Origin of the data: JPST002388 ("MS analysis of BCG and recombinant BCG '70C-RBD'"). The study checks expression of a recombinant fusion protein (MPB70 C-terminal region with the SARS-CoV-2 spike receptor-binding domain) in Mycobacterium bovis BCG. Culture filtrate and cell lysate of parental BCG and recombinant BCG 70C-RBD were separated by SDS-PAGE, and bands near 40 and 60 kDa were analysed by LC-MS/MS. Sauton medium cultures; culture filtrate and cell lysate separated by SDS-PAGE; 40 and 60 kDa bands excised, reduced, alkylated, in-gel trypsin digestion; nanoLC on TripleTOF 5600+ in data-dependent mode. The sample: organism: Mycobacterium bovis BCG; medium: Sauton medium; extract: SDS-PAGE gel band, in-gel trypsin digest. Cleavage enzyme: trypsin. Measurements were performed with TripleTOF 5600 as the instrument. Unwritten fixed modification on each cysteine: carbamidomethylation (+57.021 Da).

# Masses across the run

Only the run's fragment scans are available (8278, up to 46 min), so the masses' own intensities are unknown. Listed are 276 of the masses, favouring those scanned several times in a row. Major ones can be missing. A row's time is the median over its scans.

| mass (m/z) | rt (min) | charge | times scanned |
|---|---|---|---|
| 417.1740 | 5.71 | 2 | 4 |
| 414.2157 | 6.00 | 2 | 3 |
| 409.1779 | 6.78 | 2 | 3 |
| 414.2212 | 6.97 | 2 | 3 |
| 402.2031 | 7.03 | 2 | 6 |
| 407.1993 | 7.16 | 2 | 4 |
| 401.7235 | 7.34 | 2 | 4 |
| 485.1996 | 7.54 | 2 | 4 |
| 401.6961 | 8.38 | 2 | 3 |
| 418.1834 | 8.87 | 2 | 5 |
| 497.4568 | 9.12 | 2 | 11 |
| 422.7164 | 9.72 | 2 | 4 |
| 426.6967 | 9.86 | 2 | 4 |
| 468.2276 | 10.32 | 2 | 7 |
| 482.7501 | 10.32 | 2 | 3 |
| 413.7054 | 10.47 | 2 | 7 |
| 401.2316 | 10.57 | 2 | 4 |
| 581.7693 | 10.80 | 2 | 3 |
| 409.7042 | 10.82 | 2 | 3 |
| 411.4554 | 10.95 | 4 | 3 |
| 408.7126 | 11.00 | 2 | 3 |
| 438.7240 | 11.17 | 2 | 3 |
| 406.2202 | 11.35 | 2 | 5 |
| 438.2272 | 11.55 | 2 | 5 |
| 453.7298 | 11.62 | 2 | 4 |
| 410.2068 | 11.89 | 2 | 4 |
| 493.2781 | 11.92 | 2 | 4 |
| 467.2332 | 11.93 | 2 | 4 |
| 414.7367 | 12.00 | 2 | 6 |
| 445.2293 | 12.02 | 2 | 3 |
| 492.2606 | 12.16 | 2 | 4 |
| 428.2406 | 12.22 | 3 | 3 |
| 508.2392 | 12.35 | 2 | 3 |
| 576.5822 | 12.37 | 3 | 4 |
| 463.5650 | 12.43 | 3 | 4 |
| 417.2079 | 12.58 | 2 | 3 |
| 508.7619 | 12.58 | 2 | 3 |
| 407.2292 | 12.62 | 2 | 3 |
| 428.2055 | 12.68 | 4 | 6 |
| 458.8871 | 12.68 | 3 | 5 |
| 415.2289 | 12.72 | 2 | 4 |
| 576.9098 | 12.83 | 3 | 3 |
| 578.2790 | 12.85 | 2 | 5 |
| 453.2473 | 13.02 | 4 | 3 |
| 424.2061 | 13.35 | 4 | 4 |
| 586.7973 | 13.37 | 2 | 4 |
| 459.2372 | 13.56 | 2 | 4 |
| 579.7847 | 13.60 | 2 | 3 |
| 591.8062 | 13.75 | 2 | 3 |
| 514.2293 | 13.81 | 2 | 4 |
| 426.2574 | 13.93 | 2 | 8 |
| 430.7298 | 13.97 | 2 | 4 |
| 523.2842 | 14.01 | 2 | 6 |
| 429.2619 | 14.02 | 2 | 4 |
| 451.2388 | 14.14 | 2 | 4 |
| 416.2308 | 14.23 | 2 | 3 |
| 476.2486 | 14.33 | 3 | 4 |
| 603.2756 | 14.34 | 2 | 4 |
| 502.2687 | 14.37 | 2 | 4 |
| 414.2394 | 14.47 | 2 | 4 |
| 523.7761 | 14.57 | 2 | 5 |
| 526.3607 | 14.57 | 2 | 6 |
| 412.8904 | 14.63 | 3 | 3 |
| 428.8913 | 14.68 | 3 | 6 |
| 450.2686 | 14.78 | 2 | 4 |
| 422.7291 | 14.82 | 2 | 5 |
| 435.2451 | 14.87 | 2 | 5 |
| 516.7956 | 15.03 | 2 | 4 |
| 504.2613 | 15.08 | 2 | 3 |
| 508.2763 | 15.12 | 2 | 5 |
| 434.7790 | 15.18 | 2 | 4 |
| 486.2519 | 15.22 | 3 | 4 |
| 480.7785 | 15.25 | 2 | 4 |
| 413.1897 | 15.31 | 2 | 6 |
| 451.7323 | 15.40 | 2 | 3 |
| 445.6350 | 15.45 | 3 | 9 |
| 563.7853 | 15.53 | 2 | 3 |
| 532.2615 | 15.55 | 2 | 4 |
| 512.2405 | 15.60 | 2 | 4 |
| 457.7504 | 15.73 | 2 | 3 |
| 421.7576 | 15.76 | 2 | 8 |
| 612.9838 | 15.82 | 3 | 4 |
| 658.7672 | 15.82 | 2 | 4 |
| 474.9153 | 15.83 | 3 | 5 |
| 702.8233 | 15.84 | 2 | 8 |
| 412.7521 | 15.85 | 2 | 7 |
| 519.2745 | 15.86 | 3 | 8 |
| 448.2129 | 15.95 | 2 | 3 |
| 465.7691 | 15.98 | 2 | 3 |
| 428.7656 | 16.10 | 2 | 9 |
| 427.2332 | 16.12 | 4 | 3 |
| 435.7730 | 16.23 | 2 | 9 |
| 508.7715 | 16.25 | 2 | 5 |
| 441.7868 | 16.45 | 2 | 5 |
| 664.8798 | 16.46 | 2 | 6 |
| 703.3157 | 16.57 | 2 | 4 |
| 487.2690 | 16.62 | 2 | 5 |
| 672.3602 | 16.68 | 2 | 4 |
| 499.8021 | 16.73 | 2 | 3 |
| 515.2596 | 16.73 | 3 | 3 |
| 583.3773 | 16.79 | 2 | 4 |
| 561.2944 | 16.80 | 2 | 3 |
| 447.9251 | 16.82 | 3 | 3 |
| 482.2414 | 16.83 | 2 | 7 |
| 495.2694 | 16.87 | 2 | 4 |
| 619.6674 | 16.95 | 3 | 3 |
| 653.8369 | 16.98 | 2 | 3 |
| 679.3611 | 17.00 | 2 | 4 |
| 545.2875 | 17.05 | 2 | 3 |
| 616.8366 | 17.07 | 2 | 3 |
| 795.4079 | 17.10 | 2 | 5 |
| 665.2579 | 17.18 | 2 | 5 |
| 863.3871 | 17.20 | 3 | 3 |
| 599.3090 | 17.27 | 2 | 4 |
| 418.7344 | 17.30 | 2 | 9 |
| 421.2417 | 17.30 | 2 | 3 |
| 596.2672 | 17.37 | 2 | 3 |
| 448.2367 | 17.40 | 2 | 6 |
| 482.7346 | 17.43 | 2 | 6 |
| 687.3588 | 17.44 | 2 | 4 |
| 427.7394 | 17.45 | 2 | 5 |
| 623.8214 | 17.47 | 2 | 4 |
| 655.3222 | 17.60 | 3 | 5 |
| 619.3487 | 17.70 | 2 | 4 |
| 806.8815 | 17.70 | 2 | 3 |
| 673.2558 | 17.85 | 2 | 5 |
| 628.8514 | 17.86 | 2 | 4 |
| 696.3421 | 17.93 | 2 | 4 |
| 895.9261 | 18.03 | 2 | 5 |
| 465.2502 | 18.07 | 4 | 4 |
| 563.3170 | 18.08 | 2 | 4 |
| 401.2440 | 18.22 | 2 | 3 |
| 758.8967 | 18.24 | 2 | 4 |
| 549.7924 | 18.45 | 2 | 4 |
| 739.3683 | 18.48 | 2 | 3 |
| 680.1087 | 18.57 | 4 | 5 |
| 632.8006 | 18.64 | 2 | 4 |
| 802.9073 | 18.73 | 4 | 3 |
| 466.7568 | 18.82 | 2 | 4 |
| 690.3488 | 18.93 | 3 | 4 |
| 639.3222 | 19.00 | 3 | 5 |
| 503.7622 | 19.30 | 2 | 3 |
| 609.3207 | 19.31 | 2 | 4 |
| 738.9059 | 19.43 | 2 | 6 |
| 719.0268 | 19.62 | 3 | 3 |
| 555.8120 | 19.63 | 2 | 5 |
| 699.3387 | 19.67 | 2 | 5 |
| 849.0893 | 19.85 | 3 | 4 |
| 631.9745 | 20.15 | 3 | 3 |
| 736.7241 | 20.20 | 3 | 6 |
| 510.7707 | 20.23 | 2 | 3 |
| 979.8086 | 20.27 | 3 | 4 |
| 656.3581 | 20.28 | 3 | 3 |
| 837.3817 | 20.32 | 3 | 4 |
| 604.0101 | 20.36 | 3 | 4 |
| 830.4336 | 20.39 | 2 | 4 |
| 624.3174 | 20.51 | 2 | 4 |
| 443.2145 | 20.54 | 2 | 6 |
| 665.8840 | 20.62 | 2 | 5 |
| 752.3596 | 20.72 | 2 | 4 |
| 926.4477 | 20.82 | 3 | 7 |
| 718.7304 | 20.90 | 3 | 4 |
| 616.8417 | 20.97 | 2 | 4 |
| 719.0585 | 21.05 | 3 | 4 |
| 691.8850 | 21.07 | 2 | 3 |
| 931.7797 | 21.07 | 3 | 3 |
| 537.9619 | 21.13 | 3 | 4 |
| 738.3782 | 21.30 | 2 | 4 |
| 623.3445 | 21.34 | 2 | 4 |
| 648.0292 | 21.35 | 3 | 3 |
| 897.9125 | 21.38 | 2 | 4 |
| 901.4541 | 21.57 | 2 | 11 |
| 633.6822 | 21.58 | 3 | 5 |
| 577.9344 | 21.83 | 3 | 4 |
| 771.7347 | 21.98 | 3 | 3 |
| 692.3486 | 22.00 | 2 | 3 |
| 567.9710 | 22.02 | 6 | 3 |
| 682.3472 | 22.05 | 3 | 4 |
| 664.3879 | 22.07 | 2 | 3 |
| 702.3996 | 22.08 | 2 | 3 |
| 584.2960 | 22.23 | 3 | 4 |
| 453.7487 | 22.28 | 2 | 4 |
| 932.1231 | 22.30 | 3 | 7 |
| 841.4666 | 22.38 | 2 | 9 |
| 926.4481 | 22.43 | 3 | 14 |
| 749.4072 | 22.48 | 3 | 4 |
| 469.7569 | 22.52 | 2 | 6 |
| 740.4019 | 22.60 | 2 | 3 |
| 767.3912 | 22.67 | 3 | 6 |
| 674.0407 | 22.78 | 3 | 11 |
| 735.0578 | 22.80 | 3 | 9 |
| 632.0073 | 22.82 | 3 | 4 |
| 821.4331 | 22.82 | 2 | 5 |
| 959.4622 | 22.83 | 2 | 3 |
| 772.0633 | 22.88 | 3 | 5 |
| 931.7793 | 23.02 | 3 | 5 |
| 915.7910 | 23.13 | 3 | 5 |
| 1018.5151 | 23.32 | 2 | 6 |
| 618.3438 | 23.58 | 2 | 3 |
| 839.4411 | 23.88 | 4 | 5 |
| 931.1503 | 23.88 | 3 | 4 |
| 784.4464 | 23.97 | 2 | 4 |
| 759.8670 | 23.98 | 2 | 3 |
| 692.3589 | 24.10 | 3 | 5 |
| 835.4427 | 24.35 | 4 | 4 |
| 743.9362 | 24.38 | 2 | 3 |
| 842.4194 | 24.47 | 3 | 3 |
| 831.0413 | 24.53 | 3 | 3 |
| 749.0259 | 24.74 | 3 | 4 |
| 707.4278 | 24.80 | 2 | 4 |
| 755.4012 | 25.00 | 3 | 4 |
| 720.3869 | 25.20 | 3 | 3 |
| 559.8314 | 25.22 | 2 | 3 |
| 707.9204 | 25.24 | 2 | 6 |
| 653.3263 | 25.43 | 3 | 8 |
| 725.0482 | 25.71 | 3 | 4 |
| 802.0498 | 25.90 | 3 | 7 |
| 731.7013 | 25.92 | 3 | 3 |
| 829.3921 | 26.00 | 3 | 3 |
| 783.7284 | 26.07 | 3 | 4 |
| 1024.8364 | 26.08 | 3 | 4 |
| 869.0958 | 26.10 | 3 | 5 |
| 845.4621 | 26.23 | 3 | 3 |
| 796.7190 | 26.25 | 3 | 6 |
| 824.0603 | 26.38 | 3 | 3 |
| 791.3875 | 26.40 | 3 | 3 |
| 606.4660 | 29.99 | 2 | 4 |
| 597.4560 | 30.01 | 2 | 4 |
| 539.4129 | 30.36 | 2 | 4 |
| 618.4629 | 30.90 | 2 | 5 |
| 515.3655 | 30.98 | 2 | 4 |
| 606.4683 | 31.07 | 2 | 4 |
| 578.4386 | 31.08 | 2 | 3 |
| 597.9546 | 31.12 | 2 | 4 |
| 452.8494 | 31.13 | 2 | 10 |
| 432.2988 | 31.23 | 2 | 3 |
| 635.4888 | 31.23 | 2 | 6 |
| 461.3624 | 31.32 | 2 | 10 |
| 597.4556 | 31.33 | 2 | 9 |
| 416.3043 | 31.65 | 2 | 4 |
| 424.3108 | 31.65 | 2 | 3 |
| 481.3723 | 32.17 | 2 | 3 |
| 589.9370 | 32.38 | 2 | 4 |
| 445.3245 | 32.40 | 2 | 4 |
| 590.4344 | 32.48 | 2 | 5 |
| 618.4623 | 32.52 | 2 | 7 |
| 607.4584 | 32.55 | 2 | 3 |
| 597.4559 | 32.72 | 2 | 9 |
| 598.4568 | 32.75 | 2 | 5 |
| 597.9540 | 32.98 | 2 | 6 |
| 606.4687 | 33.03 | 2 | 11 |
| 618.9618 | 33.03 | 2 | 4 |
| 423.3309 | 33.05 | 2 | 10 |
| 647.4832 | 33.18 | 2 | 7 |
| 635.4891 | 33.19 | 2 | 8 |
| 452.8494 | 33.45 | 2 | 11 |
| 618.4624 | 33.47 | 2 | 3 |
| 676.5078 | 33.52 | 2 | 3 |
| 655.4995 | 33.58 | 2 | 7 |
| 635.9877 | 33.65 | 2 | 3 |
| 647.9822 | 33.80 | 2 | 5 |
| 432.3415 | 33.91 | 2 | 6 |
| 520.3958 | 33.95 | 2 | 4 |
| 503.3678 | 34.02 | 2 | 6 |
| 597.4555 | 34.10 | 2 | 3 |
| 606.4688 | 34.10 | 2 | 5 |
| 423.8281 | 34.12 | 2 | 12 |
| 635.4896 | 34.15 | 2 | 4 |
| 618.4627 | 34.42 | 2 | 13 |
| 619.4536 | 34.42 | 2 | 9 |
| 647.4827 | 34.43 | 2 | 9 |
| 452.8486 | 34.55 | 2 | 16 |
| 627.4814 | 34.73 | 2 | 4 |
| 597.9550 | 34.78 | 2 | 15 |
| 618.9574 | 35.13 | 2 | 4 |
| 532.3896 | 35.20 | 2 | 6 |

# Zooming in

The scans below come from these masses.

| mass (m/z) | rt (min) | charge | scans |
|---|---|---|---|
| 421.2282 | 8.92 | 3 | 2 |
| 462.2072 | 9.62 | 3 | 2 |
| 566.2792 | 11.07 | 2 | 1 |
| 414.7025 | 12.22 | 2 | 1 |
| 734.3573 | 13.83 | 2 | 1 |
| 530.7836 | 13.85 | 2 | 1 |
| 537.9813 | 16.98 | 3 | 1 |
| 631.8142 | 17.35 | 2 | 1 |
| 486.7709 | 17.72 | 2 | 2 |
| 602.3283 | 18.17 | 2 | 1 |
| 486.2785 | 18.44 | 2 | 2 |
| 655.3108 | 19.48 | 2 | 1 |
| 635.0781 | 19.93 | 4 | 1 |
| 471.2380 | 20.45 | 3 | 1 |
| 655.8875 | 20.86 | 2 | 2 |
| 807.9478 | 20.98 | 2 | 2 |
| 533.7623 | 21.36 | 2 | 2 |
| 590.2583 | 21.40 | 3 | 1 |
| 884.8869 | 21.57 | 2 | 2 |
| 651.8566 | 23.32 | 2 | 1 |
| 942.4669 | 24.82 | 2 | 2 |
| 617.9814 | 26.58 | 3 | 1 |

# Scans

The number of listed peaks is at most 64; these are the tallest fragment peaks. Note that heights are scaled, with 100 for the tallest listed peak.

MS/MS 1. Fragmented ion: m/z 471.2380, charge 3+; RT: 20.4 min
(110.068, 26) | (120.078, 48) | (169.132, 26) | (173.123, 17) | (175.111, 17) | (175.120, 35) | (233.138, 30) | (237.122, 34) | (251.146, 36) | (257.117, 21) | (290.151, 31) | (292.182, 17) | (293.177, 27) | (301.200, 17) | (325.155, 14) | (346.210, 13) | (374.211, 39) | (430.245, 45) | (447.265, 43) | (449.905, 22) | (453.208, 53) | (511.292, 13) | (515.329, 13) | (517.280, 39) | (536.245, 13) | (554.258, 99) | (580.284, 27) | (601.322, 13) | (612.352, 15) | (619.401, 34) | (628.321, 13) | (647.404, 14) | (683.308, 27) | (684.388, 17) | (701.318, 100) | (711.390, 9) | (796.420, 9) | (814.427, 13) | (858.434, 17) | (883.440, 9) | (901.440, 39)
Rank 1: M(+15.99)LLHSLFTYDR
Probability: 99%
Annotation: 120.078 F immonium | 175.120 y(1) | 233.138 a(2) | 251.146 int(LH) | 290.151 y(2) | 346.210 a(3) | 374.211 b(3) | 447.265 b(4)-CH4SO | 449.905 precursor-CH4SO+++ | 453.208 y(3) | 536.245 y(4)-H2O | 554.258 y(4) | 580.284 b(5)-H2O | 683.308 y(5)-H2O | 701.318 y(5) | 711.390 b(6) | 796.420 y(6)-H2O | 814.427 y(6) | 858.434 b(7) | 883.440 y(7)-H2O | 901.440 y(7)

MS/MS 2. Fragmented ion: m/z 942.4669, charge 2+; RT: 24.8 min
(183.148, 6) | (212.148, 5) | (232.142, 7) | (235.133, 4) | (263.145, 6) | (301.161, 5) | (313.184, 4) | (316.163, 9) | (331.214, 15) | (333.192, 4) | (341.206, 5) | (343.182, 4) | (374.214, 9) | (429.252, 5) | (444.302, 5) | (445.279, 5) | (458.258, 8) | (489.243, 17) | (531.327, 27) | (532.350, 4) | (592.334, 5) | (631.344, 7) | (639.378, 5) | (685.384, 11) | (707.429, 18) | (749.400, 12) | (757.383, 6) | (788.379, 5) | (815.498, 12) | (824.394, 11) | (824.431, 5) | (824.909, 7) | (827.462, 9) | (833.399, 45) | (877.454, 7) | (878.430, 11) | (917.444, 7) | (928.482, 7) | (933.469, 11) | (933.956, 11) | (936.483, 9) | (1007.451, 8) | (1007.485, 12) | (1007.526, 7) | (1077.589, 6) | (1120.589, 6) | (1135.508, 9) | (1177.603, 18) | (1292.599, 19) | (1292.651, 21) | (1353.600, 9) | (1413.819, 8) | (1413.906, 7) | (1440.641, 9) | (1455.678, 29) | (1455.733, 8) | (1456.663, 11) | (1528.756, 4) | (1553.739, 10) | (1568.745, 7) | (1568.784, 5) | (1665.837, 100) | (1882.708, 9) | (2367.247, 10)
Rank 1: AFPLYDGLEEW(+31.99)SLVGR
Probability: 90%
Annotation: 232.142 y(2) | 316.163 b(3) | 331.214 y(3) | 374.214 int(PLY) | 429.252 b(4) | 444.302 y(4) | 489.243 int(PLYD) | 531.327 y(5) | 592.334 b(5) | 749.400 y(6) | 824.394 y(14)-H2O++ | 824.909 y(14)-NH3++ | 833.399 y(14)++ | 877.454 b(8) | 878.430 y(7) | 933.469 precursor-H2O++ | 933.956 precursor-NH3++ | 1007.485 y(8) | 1120.589 y(9) | 1135.508 b(10) | 1177.603 y(10) | 1292.599 y(11) | 1353.600 b(11) | 1440.641 b(12) | 1455.678 y(12) | 1456.663 y(12) M+1 | 1553.739 b(13) | 1568.745 y(13) | 1665.837 y(14)

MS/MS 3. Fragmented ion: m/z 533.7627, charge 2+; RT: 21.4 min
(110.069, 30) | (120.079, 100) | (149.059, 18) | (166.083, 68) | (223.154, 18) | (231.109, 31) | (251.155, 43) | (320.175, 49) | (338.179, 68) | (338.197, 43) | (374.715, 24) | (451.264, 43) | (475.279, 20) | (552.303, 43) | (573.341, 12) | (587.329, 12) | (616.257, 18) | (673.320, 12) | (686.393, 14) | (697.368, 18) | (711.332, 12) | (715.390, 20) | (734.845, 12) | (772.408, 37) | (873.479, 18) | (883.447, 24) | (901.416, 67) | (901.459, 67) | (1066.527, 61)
Rank 1: SLHLTYGEF
Probability: 99%
Annotation: 110.069 H immonium | 120.079 F immonium | 166.083 y(1) | 320.175 b(3)-H2O | 338.179 b(3) | 451.264 b(4) | 552.303 b(5) | 616.257 y(5) | 697.368 b(6)-H2O | 711.332 y(6)-H2O | 715.390 b(6) | 772.408 b(7) | 883.447 b(8)-H2O | 901.459 b(8) | 1066.527 precursor

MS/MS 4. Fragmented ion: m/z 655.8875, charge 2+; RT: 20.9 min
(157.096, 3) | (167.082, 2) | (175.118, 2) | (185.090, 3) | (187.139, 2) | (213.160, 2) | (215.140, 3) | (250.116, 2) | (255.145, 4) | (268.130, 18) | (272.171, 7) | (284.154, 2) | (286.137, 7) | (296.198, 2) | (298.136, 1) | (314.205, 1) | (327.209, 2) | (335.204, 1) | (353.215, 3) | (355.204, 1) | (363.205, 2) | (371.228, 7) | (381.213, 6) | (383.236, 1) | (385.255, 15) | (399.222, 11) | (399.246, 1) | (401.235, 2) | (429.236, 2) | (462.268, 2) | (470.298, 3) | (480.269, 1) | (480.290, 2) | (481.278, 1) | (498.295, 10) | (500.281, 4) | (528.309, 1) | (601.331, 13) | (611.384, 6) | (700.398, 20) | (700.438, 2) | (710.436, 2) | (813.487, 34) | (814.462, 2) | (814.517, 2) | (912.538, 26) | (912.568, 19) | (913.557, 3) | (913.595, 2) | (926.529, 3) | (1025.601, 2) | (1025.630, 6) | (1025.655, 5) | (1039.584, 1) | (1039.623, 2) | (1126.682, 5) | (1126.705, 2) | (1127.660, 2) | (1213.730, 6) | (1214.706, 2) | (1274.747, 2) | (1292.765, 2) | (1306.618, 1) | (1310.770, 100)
Rank 1: PSTIVIVTDIPR
Probability: 99%
Annotation: 157.096 a(2) | 167.082 b(2)-H2O | 175.118 y(1) | 185.090 b(2) | 213.160 int(IV) | 215.140 int(TI) | 255.145 y(2)-NH3 | 268.130 b(3)-H2O | 272.171 y(2) | 286.137 b(3) | 296.198 int(TIV-H2O) | 314.205 int(TIV) | 371.228 a(4) | 381.213 b(4)-H2O | 385.255 y(3) | 399.222 b(4) | 401.235 int(STIV) | 429.236 int(IVTD) | 470.298 a(5) | 480.290 b(5)-H2O | 498.295 b(5) | 500.281 y(4) | 601.331 y(5) | 611.384 b(6) | 700.398 y(6) | 710.436 b(7) | 813.487 y(7) | 912.538 y(8) | 926.529 b(9) | 1025.630 y(9) | 1039.584 b(10) | 1126.682 y(10) | 1213.730 y(11) | 1310.770 precursor

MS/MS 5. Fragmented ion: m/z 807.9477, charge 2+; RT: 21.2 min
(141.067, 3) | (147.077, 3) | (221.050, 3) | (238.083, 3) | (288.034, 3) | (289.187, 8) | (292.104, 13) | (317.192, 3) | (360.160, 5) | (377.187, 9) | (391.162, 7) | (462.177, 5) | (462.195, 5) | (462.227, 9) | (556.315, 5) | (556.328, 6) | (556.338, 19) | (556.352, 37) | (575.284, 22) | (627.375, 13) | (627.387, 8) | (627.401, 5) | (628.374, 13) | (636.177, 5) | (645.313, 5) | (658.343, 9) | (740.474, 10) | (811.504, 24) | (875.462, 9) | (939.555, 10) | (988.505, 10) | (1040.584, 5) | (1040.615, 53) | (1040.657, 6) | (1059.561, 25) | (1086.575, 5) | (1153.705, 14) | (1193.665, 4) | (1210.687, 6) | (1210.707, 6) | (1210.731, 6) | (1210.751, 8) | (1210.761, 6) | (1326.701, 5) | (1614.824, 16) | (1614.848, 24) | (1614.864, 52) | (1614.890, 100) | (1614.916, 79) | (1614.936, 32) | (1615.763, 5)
Rank 1: AGM(+31.99)IGITQALAPGLAAK
Probability: 85%
Competing matches: anything else (confidence 15%)
Annotation: 289.187 y(3) | 292.104 b(3) | 391.162 int(GM(+31.99)IG) | 462.195 b(5) | 556.352 y(6) | 575.284 b(6) | 627.387 y(7) | 658.343 b(7)-H2O | 740.474 y(8) | 811.504 y(9) | 875.462 b(9) | 939.555 y(10) | 988.505 b(10) | 1040.615 y(11) | 1059.561 b(11) | 1153.705 y(12) | 1193.665 y(13)-NH3 | 1210.707 y(13) | 1326.701 b(14) | 1614.890 precursor

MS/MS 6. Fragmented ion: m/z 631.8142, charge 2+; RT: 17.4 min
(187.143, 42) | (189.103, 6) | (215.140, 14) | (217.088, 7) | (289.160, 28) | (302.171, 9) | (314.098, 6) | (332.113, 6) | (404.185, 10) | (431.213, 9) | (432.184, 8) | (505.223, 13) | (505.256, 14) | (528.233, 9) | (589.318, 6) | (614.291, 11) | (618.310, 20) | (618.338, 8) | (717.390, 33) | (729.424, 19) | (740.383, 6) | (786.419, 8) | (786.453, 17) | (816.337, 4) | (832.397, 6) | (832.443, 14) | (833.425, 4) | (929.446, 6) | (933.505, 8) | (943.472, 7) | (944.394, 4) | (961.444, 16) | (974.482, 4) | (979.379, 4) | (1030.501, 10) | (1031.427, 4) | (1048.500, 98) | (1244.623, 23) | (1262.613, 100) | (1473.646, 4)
Rank 1: TLSEDVLTDNR
Probability: 99%
Annotation: 187.143 a(2) | 215.140 b(2) | 289.160 y(2) | 302.171 b(3) | 314.098 int(SED-H2O) | 332.113 int(SED) | 404.185 y(3) | 431.213 b(4) | 505.223 y(4) | 528.233 b(5)-H2O | 618.310 y(5) | 717.390 y(6) | 740.383 b(7)-H2O | 832.397 y(7) | 943.472 y(8)-H2O | 961.444 y(8) | 974.482 b(9) | 1030.501 y(9)-H2O | 1031.427 y(9)-NH3 | 1048.500 y(9) | 1262.613 precursor

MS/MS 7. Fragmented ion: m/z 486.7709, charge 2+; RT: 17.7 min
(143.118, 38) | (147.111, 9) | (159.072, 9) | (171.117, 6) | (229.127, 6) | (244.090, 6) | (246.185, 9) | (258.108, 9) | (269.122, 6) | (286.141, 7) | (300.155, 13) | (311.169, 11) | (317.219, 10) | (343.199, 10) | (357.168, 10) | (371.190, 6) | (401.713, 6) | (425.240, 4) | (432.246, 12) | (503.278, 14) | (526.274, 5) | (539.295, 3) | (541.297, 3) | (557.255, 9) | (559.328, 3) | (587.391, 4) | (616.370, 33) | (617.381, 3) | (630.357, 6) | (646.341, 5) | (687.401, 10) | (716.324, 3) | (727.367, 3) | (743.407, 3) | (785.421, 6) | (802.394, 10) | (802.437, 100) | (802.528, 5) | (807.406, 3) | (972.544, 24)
Rank 1: GLN(+0.98)ALADAVK
Probability: 99%
Annotation: 143.118 a(2) | 147.111 y(1) | 171.117 b(2) | 246.185 y(2) | 258.108 int(ADA) | 269.122 b(3)-NH3 | 286.141 b(3) | 300.155 int(LN(+0.98)A) | 317.219 y(3) | 357.168 b(4) | 371.190 int(N(+0.98)ALA) | 401.713 y(8)++ | 432.246 y(4) | 503.278 y(5) | 541.297 b(6) | 616.370 y(6) | 617.381 y(6) M+1 | 687.401 y(7) | 727.367 b(8) | 785.421 y(8)-NH3 | 802.437 y(8) | 972.544 precursor

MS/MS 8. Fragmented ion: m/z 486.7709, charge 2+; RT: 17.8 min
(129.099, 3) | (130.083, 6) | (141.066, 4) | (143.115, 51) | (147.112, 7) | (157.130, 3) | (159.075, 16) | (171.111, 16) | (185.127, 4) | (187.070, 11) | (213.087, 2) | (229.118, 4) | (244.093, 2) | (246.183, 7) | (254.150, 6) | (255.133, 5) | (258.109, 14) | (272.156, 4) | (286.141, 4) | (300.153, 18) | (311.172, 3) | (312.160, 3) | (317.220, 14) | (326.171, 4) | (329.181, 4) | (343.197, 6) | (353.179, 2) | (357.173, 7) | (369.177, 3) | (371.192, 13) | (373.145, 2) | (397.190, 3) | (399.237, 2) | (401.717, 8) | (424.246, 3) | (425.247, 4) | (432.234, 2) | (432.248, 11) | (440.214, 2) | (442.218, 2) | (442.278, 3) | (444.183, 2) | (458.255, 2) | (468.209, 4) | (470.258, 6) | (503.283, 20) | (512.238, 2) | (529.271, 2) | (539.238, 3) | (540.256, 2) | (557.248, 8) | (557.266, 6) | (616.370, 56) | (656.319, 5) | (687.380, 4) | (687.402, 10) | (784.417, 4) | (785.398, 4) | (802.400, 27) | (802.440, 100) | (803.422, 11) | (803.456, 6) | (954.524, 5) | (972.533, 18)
Same precursor as scan 7 and at about the same time. The peaks in common include scan 7's y(2), y(3), y(4), y(5), y(6), y(7), y(8) and y(8)++.
Rank 1: GLN(+0.98)ALADAVK
Probability: 99%
Annotation: 129.099 y(1)-H2O | 130.083 y(1)-NH3 | 143.115 a(2) | 147.112 y(1) | 157.130 int(AL-CO) | 159.075 int(N(+0.98)A-CO) | 171.111 b(2) | 185.127 int(AL) | 187.070 int(N(+0.98)A) | 229.118 int(LN(+0.98)) | 246.183 y(2) | 258.109 int(ADA) | 286.141 b(3) | 300.153 int(LN(+0.98)A) | 317.220 y(3) | 329.181 a(4) | 357.173 b(4) | 371.192 int(N(+0.98)ALA) | 401.717 y(8)++ | 432.248 y(4) | 458.255 y(9)++ | 470.258 b(5) | 503.283 y(5) | 616.370 y(6) | 656.319 b(7) | 687.402 y(7) | 784.417 y(8)-H2O | 785.398 y(8)-NH3 | 802.440 y(8) | 803.456 y(8) M+1 | 972.533 precursor

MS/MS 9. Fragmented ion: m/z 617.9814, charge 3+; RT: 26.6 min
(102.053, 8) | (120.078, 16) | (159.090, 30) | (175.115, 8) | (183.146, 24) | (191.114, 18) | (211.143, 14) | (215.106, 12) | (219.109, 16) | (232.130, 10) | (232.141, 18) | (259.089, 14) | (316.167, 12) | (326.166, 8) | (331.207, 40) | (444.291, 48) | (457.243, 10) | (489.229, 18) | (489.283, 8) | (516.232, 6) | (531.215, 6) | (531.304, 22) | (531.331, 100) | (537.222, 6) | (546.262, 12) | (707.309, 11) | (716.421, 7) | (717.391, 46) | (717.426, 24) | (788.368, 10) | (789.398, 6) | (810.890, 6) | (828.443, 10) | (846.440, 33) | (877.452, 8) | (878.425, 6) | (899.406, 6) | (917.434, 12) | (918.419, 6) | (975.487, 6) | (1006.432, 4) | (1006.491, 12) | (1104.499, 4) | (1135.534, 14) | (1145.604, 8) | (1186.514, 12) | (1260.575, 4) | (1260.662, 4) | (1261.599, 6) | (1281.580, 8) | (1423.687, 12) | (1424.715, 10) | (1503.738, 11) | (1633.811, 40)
Compared with scan 2, the neutral mass is about 32.00 Da lighter. The peaks in common include scan 2's b(3), b(8), y(2), y(3), y(4) and y(5). Moved by the same mass: that scan's y(6) to 717.391, y(7) to 846.440, y(8) to 975.487, y(10) to 1145.604, y(12) to 1423.687.
Rank 1: AFPLYDGLEEWSLVGR
Probability: 99%
Annotation: 102.053 E immonium | 120.078 F immonium | 159.090 W immonium | 175.115 y(1) | 183.146 int(PL-CO) | 191.114 a(2) | 211.143 int(PL) | 215.106 y(2)-NH3 | 219.109 b(2) | 232.141 y(2) | 259.089 int(EE) | 316.167 b(3) | 331.207 y(3) | 444.291 y(4) | 489.229 int(PLYD) | 531.331 y(5) | 546.262 int(PLYDG) | 717.391 y(6) | 828.443 y(7)-H2O | 846.440 y(7) | 877.452 b(8) | 975.487 y(8) | 1006.491 b(9) | 1135.534 b(10) | 1145.604 y(10) | 1260.662 y(11) | 1423.687 y(12) | 1503.738 b(13)-H2O | 1633.811 y(14)

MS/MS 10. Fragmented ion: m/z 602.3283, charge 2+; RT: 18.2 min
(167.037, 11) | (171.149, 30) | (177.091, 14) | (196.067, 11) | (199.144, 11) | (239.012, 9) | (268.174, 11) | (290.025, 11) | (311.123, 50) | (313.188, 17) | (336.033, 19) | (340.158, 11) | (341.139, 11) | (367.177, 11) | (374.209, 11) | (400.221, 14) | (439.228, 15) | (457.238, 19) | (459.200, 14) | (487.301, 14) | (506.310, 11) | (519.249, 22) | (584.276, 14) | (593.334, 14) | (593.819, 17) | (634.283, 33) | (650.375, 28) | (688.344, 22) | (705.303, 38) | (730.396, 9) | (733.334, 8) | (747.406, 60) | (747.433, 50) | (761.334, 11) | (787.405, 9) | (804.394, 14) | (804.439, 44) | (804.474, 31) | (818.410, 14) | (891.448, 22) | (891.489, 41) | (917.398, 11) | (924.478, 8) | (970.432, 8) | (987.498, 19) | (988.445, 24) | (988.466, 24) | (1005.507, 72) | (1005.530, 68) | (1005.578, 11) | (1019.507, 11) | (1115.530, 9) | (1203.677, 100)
Rank 1: VVNSGPGSFLAR
Probability: 99%
Annotation: 171.149 a(2) | 199.144 b(2) | 313.188 b(3) | 374.209 y(7)++ | 400.221 b(4) | 439.228 b(5)-H2O | 457.238 b(5) | 506.310 y(4) | 593.334 y(5) | 593.819 precursor-NH3++ | 650.375 y(6) | 730.396 y(7)-NH3 | 747.406 y(7) | 787.405 y(8)-NH3 | 804.439 y(8) | 891.448 y(9) | 987.498 y(10)-H2O | 988.466 y(10)-NH3 | 1005.507 y(10)

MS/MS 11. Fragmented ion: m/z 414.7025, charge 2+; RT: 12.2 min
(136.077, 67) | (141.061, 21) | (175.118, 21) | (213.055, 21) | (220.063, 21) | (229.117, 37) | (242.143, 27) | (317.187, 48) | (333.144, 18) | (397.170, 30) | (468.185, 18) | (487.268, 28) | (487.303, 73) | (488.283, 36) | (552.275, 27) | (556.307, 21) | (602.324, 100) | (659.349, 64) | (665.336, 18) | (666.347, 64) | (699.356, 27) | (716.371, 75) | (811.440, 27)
Rank 1: no confident match

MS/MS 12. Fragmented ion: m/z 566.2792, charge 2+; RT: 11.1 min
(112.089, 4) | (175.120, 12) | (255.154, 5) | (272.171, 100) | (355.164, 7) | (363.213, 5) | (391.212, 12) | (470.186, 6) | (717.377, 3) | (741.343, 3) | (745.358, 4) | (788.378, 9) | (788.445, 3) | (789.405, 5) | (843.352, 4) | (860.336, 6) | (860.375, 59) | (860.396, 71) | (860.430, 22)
Rank 1: YARPQEDPR
Probability: 99%
Annotation: 112.089 R-NH3 immonium | 175.120 y(1) | 255.154 y(2)-NH3 | 272.171 y(2) | 355.164 int(PQE) | 363.213 a(3) | 391.212 b(3) | 470.186 int(PQED) | 717.377 a(6) | 741.343 y(6) | 745.358 b(6) | 843.352 b(7)-NH3 | 860.396 b(7)

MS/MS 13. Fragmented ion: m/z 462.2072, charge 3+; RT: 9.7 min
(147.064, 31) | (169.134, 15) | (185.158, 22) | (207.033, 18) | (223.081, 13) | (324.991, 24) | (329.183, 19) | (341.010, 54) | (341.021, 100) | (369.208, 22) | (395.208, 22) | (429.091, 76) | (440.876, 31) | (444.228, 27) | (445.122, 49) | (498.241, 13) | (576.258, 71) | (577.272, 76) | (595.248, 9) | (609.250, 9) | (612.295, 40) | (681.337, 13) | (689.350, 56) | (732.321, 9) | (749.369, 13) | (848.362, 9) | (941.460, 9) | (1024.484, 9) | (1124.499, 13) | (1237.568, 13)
Rank 1: M(+15.99)LEM(+15.99)VHNEHGR
Probability: 99%
Annotation: 369.208 y(3) | 440.876 precursor-CH4SO+++ | 498.241 y(4) | 577.272 b(9)++ | 595.248 y(5)-NH3 | 612.295 y(5) | 732.321 y(6)-NH3 | 749.369 y(6) | 1124.499 y(9) | 1237.568 y(10)

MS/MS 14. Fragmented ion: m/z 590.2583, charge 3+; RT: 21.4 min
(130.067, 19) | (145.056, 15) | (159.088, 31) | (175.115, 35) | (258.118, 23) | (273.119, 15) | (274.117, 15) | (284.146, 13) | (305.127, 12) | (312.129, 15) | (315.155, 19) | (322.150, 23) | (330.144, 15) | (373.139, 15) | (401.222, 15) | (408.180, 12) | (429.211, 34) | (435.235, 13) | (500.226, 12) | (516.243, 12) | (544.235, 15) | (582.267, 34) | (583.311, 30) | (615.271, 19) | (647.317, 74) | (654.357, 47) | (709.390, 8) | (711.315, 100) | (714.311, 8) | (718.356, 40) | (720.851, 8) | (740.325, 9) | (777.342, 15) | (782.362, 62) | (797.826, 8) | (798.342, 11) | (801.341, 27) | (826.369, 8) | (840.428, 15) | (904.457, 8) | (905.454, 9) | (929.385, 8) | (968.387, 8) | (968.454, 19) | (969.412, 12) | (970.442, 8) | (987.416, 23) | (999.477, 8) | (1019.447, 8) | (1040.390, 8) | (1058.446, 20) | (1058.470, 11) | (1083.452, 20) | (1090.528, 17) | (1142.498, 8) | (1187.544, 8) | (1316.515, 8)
Rank 1: SGAGGVDAADWAEM(+15.99)LM(+15.99)R
Probability: 99%
Annotation: 145.056 b(2) | 175.115 y(1) | 258.118 int(WA) | 273.119 b(4) | 305.127 y(2)-NH3 | 312.129 b(5)-H2O | 322.150 y(2) | 330.144 b(5) | 373.139 int(DAAD) | 429.211 b(6) | 435.235 y(3) | 516.243 a(7) | 544.235 b(7) | 582.267 y(4) | 615.271 b(8) | 647.317 y(5)-CH4SO | 711.315 y(5) | 718.356 y(6)-CH4SO | 740.325 y(13)-NH3++ | 777.342 y(14)++ | 782.362 y(6) | 801.341 b(10) | 968.454 y(7) | 969.412 b(11)-H2O | 987.416 b(11) | 1019.447 y(8)-CH4SO | 1058.446 b(12) | 1083.452 y(8) | 1187.544 b(13) | 1316.515 b(14)-H2O

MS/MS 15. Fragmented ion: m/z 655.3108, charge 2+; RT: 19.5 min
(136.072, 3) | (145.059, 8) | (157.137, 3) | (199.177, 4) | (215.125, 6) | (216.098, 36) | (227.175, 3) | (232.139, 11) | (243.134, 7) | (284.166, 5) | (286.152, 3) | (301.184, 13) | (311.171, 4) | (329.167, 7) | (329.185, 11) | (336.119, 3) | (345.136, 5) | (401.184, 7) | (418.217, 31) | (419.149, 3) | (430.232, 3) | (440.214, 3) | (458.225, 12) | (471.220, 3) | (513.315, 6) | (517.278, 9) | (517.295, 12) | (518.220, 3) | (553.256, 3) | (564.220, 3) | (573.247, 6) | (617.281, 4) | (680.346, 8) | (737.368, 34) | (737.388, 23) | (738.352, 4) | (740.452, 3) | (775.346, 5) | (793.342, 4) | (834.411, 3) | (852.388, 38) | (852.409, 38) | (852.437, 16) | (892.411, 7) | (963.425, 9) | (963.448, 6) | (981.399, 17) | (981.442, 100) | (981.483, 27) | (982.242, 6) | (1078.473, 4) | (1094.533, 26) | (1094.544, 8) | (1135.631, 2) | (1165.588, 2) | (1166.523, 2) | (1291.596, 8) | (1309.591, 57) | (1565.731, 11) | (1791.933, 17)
Rank 1: SGAIEDGYVWGR
Probability: 99%
Annotation: 145.059 b(2) | 216.098 b(3) | 232.139 y(2) | 243.134 int(IE) | 286.152 int(VW) | 301.184 a(4) | 311.171 b(4)-H2O | 329.185 b(4) | 336.119 int(DGY) | 401.184 y(3)-NH3 | 418.217 y(3) | 430.232 a(5) | 440.214 b(5)-H2O | 458.225 b(5) | 517.295 y(4) | 573.247 b(6) | 680.346 y(5) | 737.368 y(6) | 775.346 b(8)-H2O | 793.342 b(8) | 834.411 y(7)-H2O | 852.409 y(7) | 892.411 b(9) | 963.425 y(8)-H2O | 981.442 y(8) | 1078.473 b(10) | 1094.533 y(9) | 1165.588 y(10)

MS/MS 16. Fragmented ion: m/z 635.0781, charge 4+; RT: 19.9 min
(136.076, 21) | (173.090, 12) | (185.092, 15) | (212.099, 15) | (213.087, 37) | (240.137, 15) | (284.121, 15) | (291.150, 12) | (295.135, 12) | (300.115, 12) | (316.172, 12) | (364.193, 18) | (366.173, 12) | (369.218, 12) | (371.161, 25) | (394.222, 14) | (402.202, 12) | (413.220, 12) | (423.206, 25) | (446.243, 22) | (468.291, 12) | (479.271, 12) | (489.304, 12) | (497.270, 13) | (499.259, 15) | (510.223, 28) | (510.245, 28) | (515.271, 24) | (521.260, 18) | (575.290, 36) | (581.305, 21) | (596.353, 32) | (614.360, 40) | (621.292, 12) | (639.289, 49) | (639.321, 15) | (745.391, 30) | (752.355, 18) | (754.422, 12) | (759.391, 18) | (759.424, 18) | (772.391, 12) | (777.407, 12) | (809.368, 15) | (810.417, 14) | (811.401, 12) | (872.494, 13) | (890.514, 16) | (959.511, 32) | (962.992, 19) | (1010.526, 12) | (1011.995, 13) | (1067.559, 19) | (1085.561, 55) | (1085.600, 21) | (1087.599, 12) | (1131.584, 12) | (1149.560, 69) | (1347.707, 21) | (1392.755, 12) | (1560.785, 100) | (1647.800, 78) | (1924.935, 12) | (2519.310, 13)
Rank 1: GATTALVYLSPDAKPAATGLESTM(+15.99)R
Probability: 99%
Annotation: 136.076 Y immonium | 173.090 int(AT) | 185.092 int(SP) | 212.099 y(3)++ | 213.087 int(PD) | 240.137 int(PAA) | 284.121 int(PDA) | 300.115 int(SPD) | 371.161 int(SPDA) | 402.202 b(5) | 423.206 y(3) | 446.243 y(4)-CH4SO | 489.304 int(LVYL) | 497.270 b(6)-H2O | 510.223 y(4) | 515.271 b(6) | 575.290 y(11)++ | 596.353 b(7)-H2O | 614.360 b(7) | 639.289 y(5) | 639.321 y(12)++ | 745.391 y(7)-CH4SO | 752.355 y(6) | 759.391 b(8)-H2O | 772.391 y(15)-NH3++ | 777.407 b(8) | 809.368 y(7) | 872.494 b(9)-H2O | 890.514 b(9) | 959.511 b(10)-H2O | 1011.995 y(19)++ | 1085.561 y(11)-CH4SO | 1131.584 y(11)-H2O | 1149.560 y(11) | 1560.785 y(15) | 1647.800 y(16)

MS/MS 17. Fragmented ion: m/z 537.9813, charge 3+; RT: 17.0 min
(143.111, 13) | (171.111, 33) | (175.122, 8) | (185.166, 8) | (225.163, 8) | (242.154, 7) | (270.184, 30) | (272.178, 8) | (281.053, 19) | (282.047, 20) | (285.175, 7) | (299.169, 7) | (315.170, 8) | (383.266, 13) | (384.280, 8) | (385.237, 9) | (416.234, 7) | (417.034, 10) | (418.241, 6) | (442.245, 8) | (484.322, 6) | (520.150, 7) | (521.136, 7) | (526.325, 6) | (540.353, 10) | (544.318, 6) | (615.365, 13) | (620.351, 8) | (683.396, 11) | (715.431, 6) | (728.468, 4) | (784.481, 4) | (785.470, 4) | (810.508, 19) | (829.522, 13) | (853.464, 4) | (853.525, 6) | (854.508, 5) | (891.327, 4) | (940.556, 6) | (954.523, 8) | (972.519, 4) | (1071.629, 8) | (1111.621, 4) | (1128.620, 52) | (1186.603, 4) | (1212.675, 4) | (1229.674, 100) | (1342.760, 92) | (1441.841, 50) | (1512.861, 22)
Rank 1: VAVITGGGSGIGLAAGRR
Probability: 90%
Annotation: 171.111 b(2) | 175.122 y(1) | 242.154 int(GLA) | 270.184 b(3) | 315.170 int(GSGI) | 383.266 b(4) | 442.245 y(4)-NH3 | 484.322 b(5) | 683.396 y(7)-NH3 | 853.525 y(9)-NH3 | 940.556 y(10)-NH3 | 1071.629 y(12) | 1111.621 y(13)-NH3 | 1128.620 y(13) | 1212.675 y(14)-NH3 | 1229.674 y(14) | 1342.760 y(15) | 1441.841 y(16) | 1512.861 y(17)

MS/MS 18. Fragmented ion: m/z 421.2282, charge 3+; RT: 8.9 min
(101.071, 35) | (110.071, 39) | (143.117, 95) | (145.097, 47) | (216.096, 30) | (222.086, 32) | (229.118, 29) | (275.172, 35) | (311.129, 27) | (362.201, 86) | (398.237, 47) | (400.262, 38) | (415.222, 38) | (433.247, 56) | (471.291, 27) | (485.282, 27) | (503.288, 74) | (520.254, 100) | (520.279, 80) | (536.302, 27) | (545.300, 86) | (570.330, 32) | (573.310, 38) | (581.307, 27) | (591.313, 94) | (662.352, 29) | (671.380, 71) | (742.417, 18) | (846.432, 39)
Rank 1: no reliable match

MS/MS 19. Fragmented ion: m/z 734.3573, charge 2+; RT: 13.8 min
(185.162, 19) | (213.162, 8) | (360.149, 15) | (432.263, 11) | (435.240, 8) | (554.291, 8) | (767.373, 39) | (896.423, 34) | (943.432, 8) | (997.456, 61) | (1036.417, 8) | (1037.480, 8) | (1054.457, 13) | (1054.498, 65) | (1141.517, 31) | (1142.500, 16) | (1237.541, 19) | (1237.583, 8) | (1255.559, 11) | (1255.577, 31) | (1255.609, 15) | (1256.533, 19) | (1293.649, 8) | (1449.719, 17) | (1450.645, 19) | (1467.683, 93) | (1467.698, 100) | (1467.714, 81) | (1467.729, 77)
Rank 1: LVNSGTEATM(+31.99)SAVR
Probability: 85%
Competing matches: anything else (confidence 15%)
Annotation: 185.162 a(2) | 213.162 b(2) | 360.149 int(NSGT) | 432.263 y(4) | 554.291 b(6)-H2O | 767.373 y(7) | 896.423 y(8) | 997.456 y(9) | 1037.480 y(10)-NH3 | 1054.498 y(10) | 1141.517 y(11) | 1237.541 y(12)-H2O | 1255.559 y(12) | 1293.649 b(13) | 1467.729 precursor

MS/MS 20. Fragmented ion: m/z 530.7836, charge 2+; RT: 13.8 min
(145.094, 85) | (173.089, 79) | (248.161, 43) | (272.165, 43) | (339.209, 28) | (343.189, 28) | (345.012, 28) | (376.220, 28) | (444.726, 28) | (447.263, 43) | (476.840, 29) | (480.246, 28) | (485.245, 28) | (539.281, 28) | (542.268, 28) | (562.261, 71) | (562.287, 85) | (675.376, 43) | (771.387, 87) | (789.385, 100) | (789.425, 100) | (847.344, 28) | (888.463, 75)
Rank 1: TAVNIDAAGTK
Probability: 99%
Annotation: 145.094 a(2) | 173.089 b(2) | 248.161 y(2) | 272.165 b(3) | 376.220 y(4) | 444.726 y(9)++ | 447.263 y(5) | 480.246 y(10)++ | 562.287 y(6) | 675.376 y(7) | 771.387 y(8)-H2O | 789.425 y(8) | 888.463 y(9)

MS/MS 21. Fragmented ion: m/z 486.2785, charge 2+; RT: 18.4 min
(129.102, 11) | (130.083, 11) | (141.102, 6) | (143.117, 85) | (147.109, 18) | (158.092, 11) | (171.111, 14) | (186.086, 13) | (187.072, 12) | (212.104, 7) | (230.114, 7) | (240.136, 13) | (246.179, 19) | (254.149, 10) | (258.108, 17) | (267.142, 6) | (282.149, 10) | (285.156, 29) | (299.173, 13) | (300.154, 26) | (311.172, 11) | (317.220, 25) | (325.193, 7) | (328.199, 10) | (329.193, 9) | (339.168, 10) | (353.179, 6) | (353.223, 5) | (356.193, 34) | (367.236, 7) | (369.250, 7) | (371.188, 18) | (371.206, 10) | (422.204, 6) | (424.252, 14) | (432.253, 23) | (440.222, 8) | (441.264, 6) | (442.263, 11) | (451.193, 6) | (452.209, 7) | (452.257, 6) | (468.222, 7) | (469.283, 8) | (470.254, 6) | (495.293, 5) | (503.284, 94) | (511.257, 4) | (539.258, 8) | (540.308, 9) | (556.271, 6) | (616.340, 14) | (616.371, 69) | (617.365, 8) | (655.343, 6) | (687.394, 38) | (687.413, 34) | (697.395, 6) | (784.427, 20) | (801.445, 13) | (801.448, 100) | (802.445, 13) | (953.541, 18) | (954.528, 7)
Relative to scan 7, this peptide measures about 0.98 Da lighter. The peaks in common include that scan's b(2), y(1), y(2), y(3), y(4), y(5), y(6) and y(7). Shifted by that mass: scan 7's b(3) to 285.156, b(4) to 356.193, b(6) to 540.308, y(8) to 801.445.
Rank 1: GLNALADAVK
Probability: 99%
Annotation: 129.102 y(1)-H2O | 130.083 y(1)-NH3 | 143.117 a(2) | 147.109 y(1) | 158.092 int(NA-CO) | 171.111 b(2) | 186.086 int(NA) | 187.072 int(AD) | 246.179 y(2) | 258.108 int(ADA) | 267.142 b(3)-H2O | 285.156 b(3) | 299.173 int(LNA) | 300.154 int(LAD) | 317.220 y(3) | 328.199 a(4) | 339.168 b(4)-NH3 | 356.193 b(4) | 371.188 int(ALAD) | 432.253 y(4) | 452.257 b(5)-NH3 | 469.283 b(5) | 503.284 y(5) | 540.308 b(6) | 616.371 y(6) | 617.365 y(6) M+1 | 655.343 b(7) | 687.413 y(7) | 784.427 y(8)-NH3 | 801.445 y(8)

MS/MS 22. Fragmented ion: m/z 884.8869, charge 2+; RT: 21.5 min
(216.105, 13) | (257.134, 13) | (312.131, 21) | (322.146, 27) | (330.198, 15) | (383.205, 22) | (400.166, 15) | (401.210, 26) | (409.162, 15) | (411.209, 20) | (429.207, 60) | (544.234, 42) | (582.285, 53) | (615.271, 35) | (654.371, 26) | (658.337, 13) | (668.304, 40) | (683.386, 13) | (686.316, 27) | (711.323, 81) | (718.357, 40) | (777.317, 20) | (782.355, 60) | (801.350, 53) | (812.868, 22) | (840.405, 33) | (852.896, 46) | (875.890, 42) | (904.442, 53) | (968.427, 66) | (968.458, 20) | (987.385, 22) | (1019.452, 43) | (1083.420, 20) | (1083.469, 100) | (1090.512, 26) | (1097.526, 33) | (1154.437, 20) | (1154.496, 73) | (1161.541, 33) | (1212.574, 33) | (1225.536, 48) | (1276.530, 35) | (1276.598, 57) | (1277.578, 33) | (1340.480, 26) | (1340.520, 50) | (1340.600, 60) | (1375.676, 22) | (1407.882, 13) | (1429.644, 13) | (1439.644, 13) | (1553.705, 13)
Same neutral mass as scan 14, at another charge and at about the same time. Shared peaks include that scan's b(6), b(7), b(8), b(10), y(2), y(5), y(6) and y(8).
Rank 1: SGAGGVDAADWAEM(+15.99)LM(+15.99)R
Probability: 99%
Annotation: 216.105 b(3) | 312.131 b(5)-H2O | 322.146 y(2) | 401.210 a(6) | 411.209 b(6)-H2O | 429.207 b(6) | 544.234 b(7) | 582.285 y(4) | 615.271 b(8) | 668.304 b(9)-H2O | 686.316 b(9) | 711.323 y(5) | 718.357 y(6)-CH4SO | 777.317 y(14)++ | 782.355 y(6) | 801.350 b(10) | 812.868 y(15)++ | 852.896 precursor-CH4SO++ | 875.890 precursor-H2O++ | 904.442 y(7)-CH4SO | 968.427 y(7) | 987.385 b(11) | 1083.469 y(8) | 1090.512 y(9)-CH4SO | 1154.496 y(9) | 1161.541 y(10)-CH4SO | 1225.536 y(10) | 1340.600 y(11) | 1429.644 b(15)-H2O | 1439.644 y(12) | 1553.705 y(14)

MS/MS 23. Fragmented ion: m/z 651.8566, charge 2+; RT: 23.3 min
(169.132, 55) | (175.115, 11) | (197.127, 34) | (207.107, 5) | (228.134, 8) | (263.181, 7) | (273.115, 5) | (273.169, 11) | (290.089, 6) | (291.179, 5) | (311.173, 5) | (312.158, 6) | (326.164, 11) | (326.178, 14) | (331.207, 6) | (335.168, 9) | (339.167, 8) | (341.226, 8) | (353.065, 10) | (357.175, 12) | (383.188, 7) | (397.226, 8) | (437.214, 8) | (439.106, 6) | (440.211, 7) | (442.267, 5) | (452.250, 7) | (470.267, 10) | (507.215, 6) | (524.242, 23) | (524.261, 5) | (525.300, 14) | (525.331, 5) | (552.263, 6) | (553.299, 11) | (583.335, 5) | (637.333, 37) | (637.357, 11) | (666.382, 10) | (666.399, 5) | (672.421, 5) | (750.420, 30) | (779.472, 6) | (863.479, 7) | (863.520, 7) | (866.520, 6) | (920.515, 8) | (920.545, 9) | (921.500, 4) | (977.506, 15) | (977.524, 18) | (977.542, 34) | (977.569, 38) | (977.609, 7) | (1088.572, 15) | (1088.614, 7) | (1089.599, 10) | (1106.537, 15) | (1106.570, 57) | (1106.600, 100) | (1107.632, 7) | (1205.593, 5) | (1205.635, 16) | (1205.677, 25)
Rank 1: PVEGGLLISFDR
Probability: 99%
Annotation: 169.132 a(2) | 175.115 y(1) | 197.127 b(2) | 228.134 int(GGL) | 273.115 y(2)-NH3 | 326.164 b(3) | 357.175 int(EGGL) | 383.188 b(4) | 437.214 y(3) | 440.211 b(5) | 452.250 y(8)-NH3++ | 507.215 y(4)-NH3 | 524.242 y(4) | 525.300 a(6) | 553.299 b(6) | 637.333 y(5) | 666.382 b(7) | 750.420 y(6) | 779.472 b(8) | 863.479 y(7) | 866.520 b(9) | 920.515 y(8) | 977.542 y(9) | 1088.572 y(10)-H2O | 1106.570 y(10) | 1205.635 y(11)

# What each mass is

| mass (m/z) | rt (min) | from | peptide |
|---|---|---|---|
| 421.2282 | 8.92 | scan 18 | no label |
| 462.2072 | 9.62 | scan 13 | M(+15.99)LEM(+15.99)VHNEHGR |
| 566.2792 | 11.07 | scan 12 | YARPQEDPR |
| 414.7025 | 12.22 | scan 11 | no label |
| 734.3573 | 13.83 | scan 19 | LVNSGTEATM(+31.99)SAVR |
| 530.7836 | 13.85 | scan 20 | TAVNIDAAGTK |
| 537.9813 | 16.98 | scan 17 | VAVITGGGSGIGLAAGRR |
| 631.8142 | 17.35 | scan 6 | TLSEDVLTDNR |
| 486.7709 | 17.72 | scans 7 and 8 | GLN(+0.98)ALADAVK |
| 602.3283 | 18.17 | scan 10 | VVNSGPGSFLAR |
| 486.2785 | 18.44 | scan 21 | GLNALADAVK |
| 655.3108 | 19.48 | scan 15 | SGAIEDGYVWGR |
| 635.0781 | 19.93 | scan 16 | GATTALVYLSPDAKPAATGLESTM(+15.99)R |
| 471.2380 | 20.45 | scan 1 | M(+15.99)LLHSLFTYDR |
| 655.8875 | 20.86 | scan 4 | PSTIVIVTDIPR |
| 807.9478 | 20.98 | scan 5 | AGM(+31.99)IGITQALAPGLAAK |
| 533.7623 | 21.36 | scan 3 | SLHLTYGEF |
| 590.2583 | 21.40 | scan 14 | SGAGGVDAADWAEM(+15.99)LM(+15.99)R |
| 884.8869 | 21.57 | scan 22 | SGAGGVDAADWAEM(+15.99)LM(+15.99)R |
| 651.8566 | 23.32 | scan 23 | PVEGGLLISFDR |
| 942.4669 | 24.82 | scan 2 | AFPLYDGLEEW(+31.99)SLVGR |
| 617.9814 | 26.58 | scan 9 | AFPLYDGLEEWSLVGR |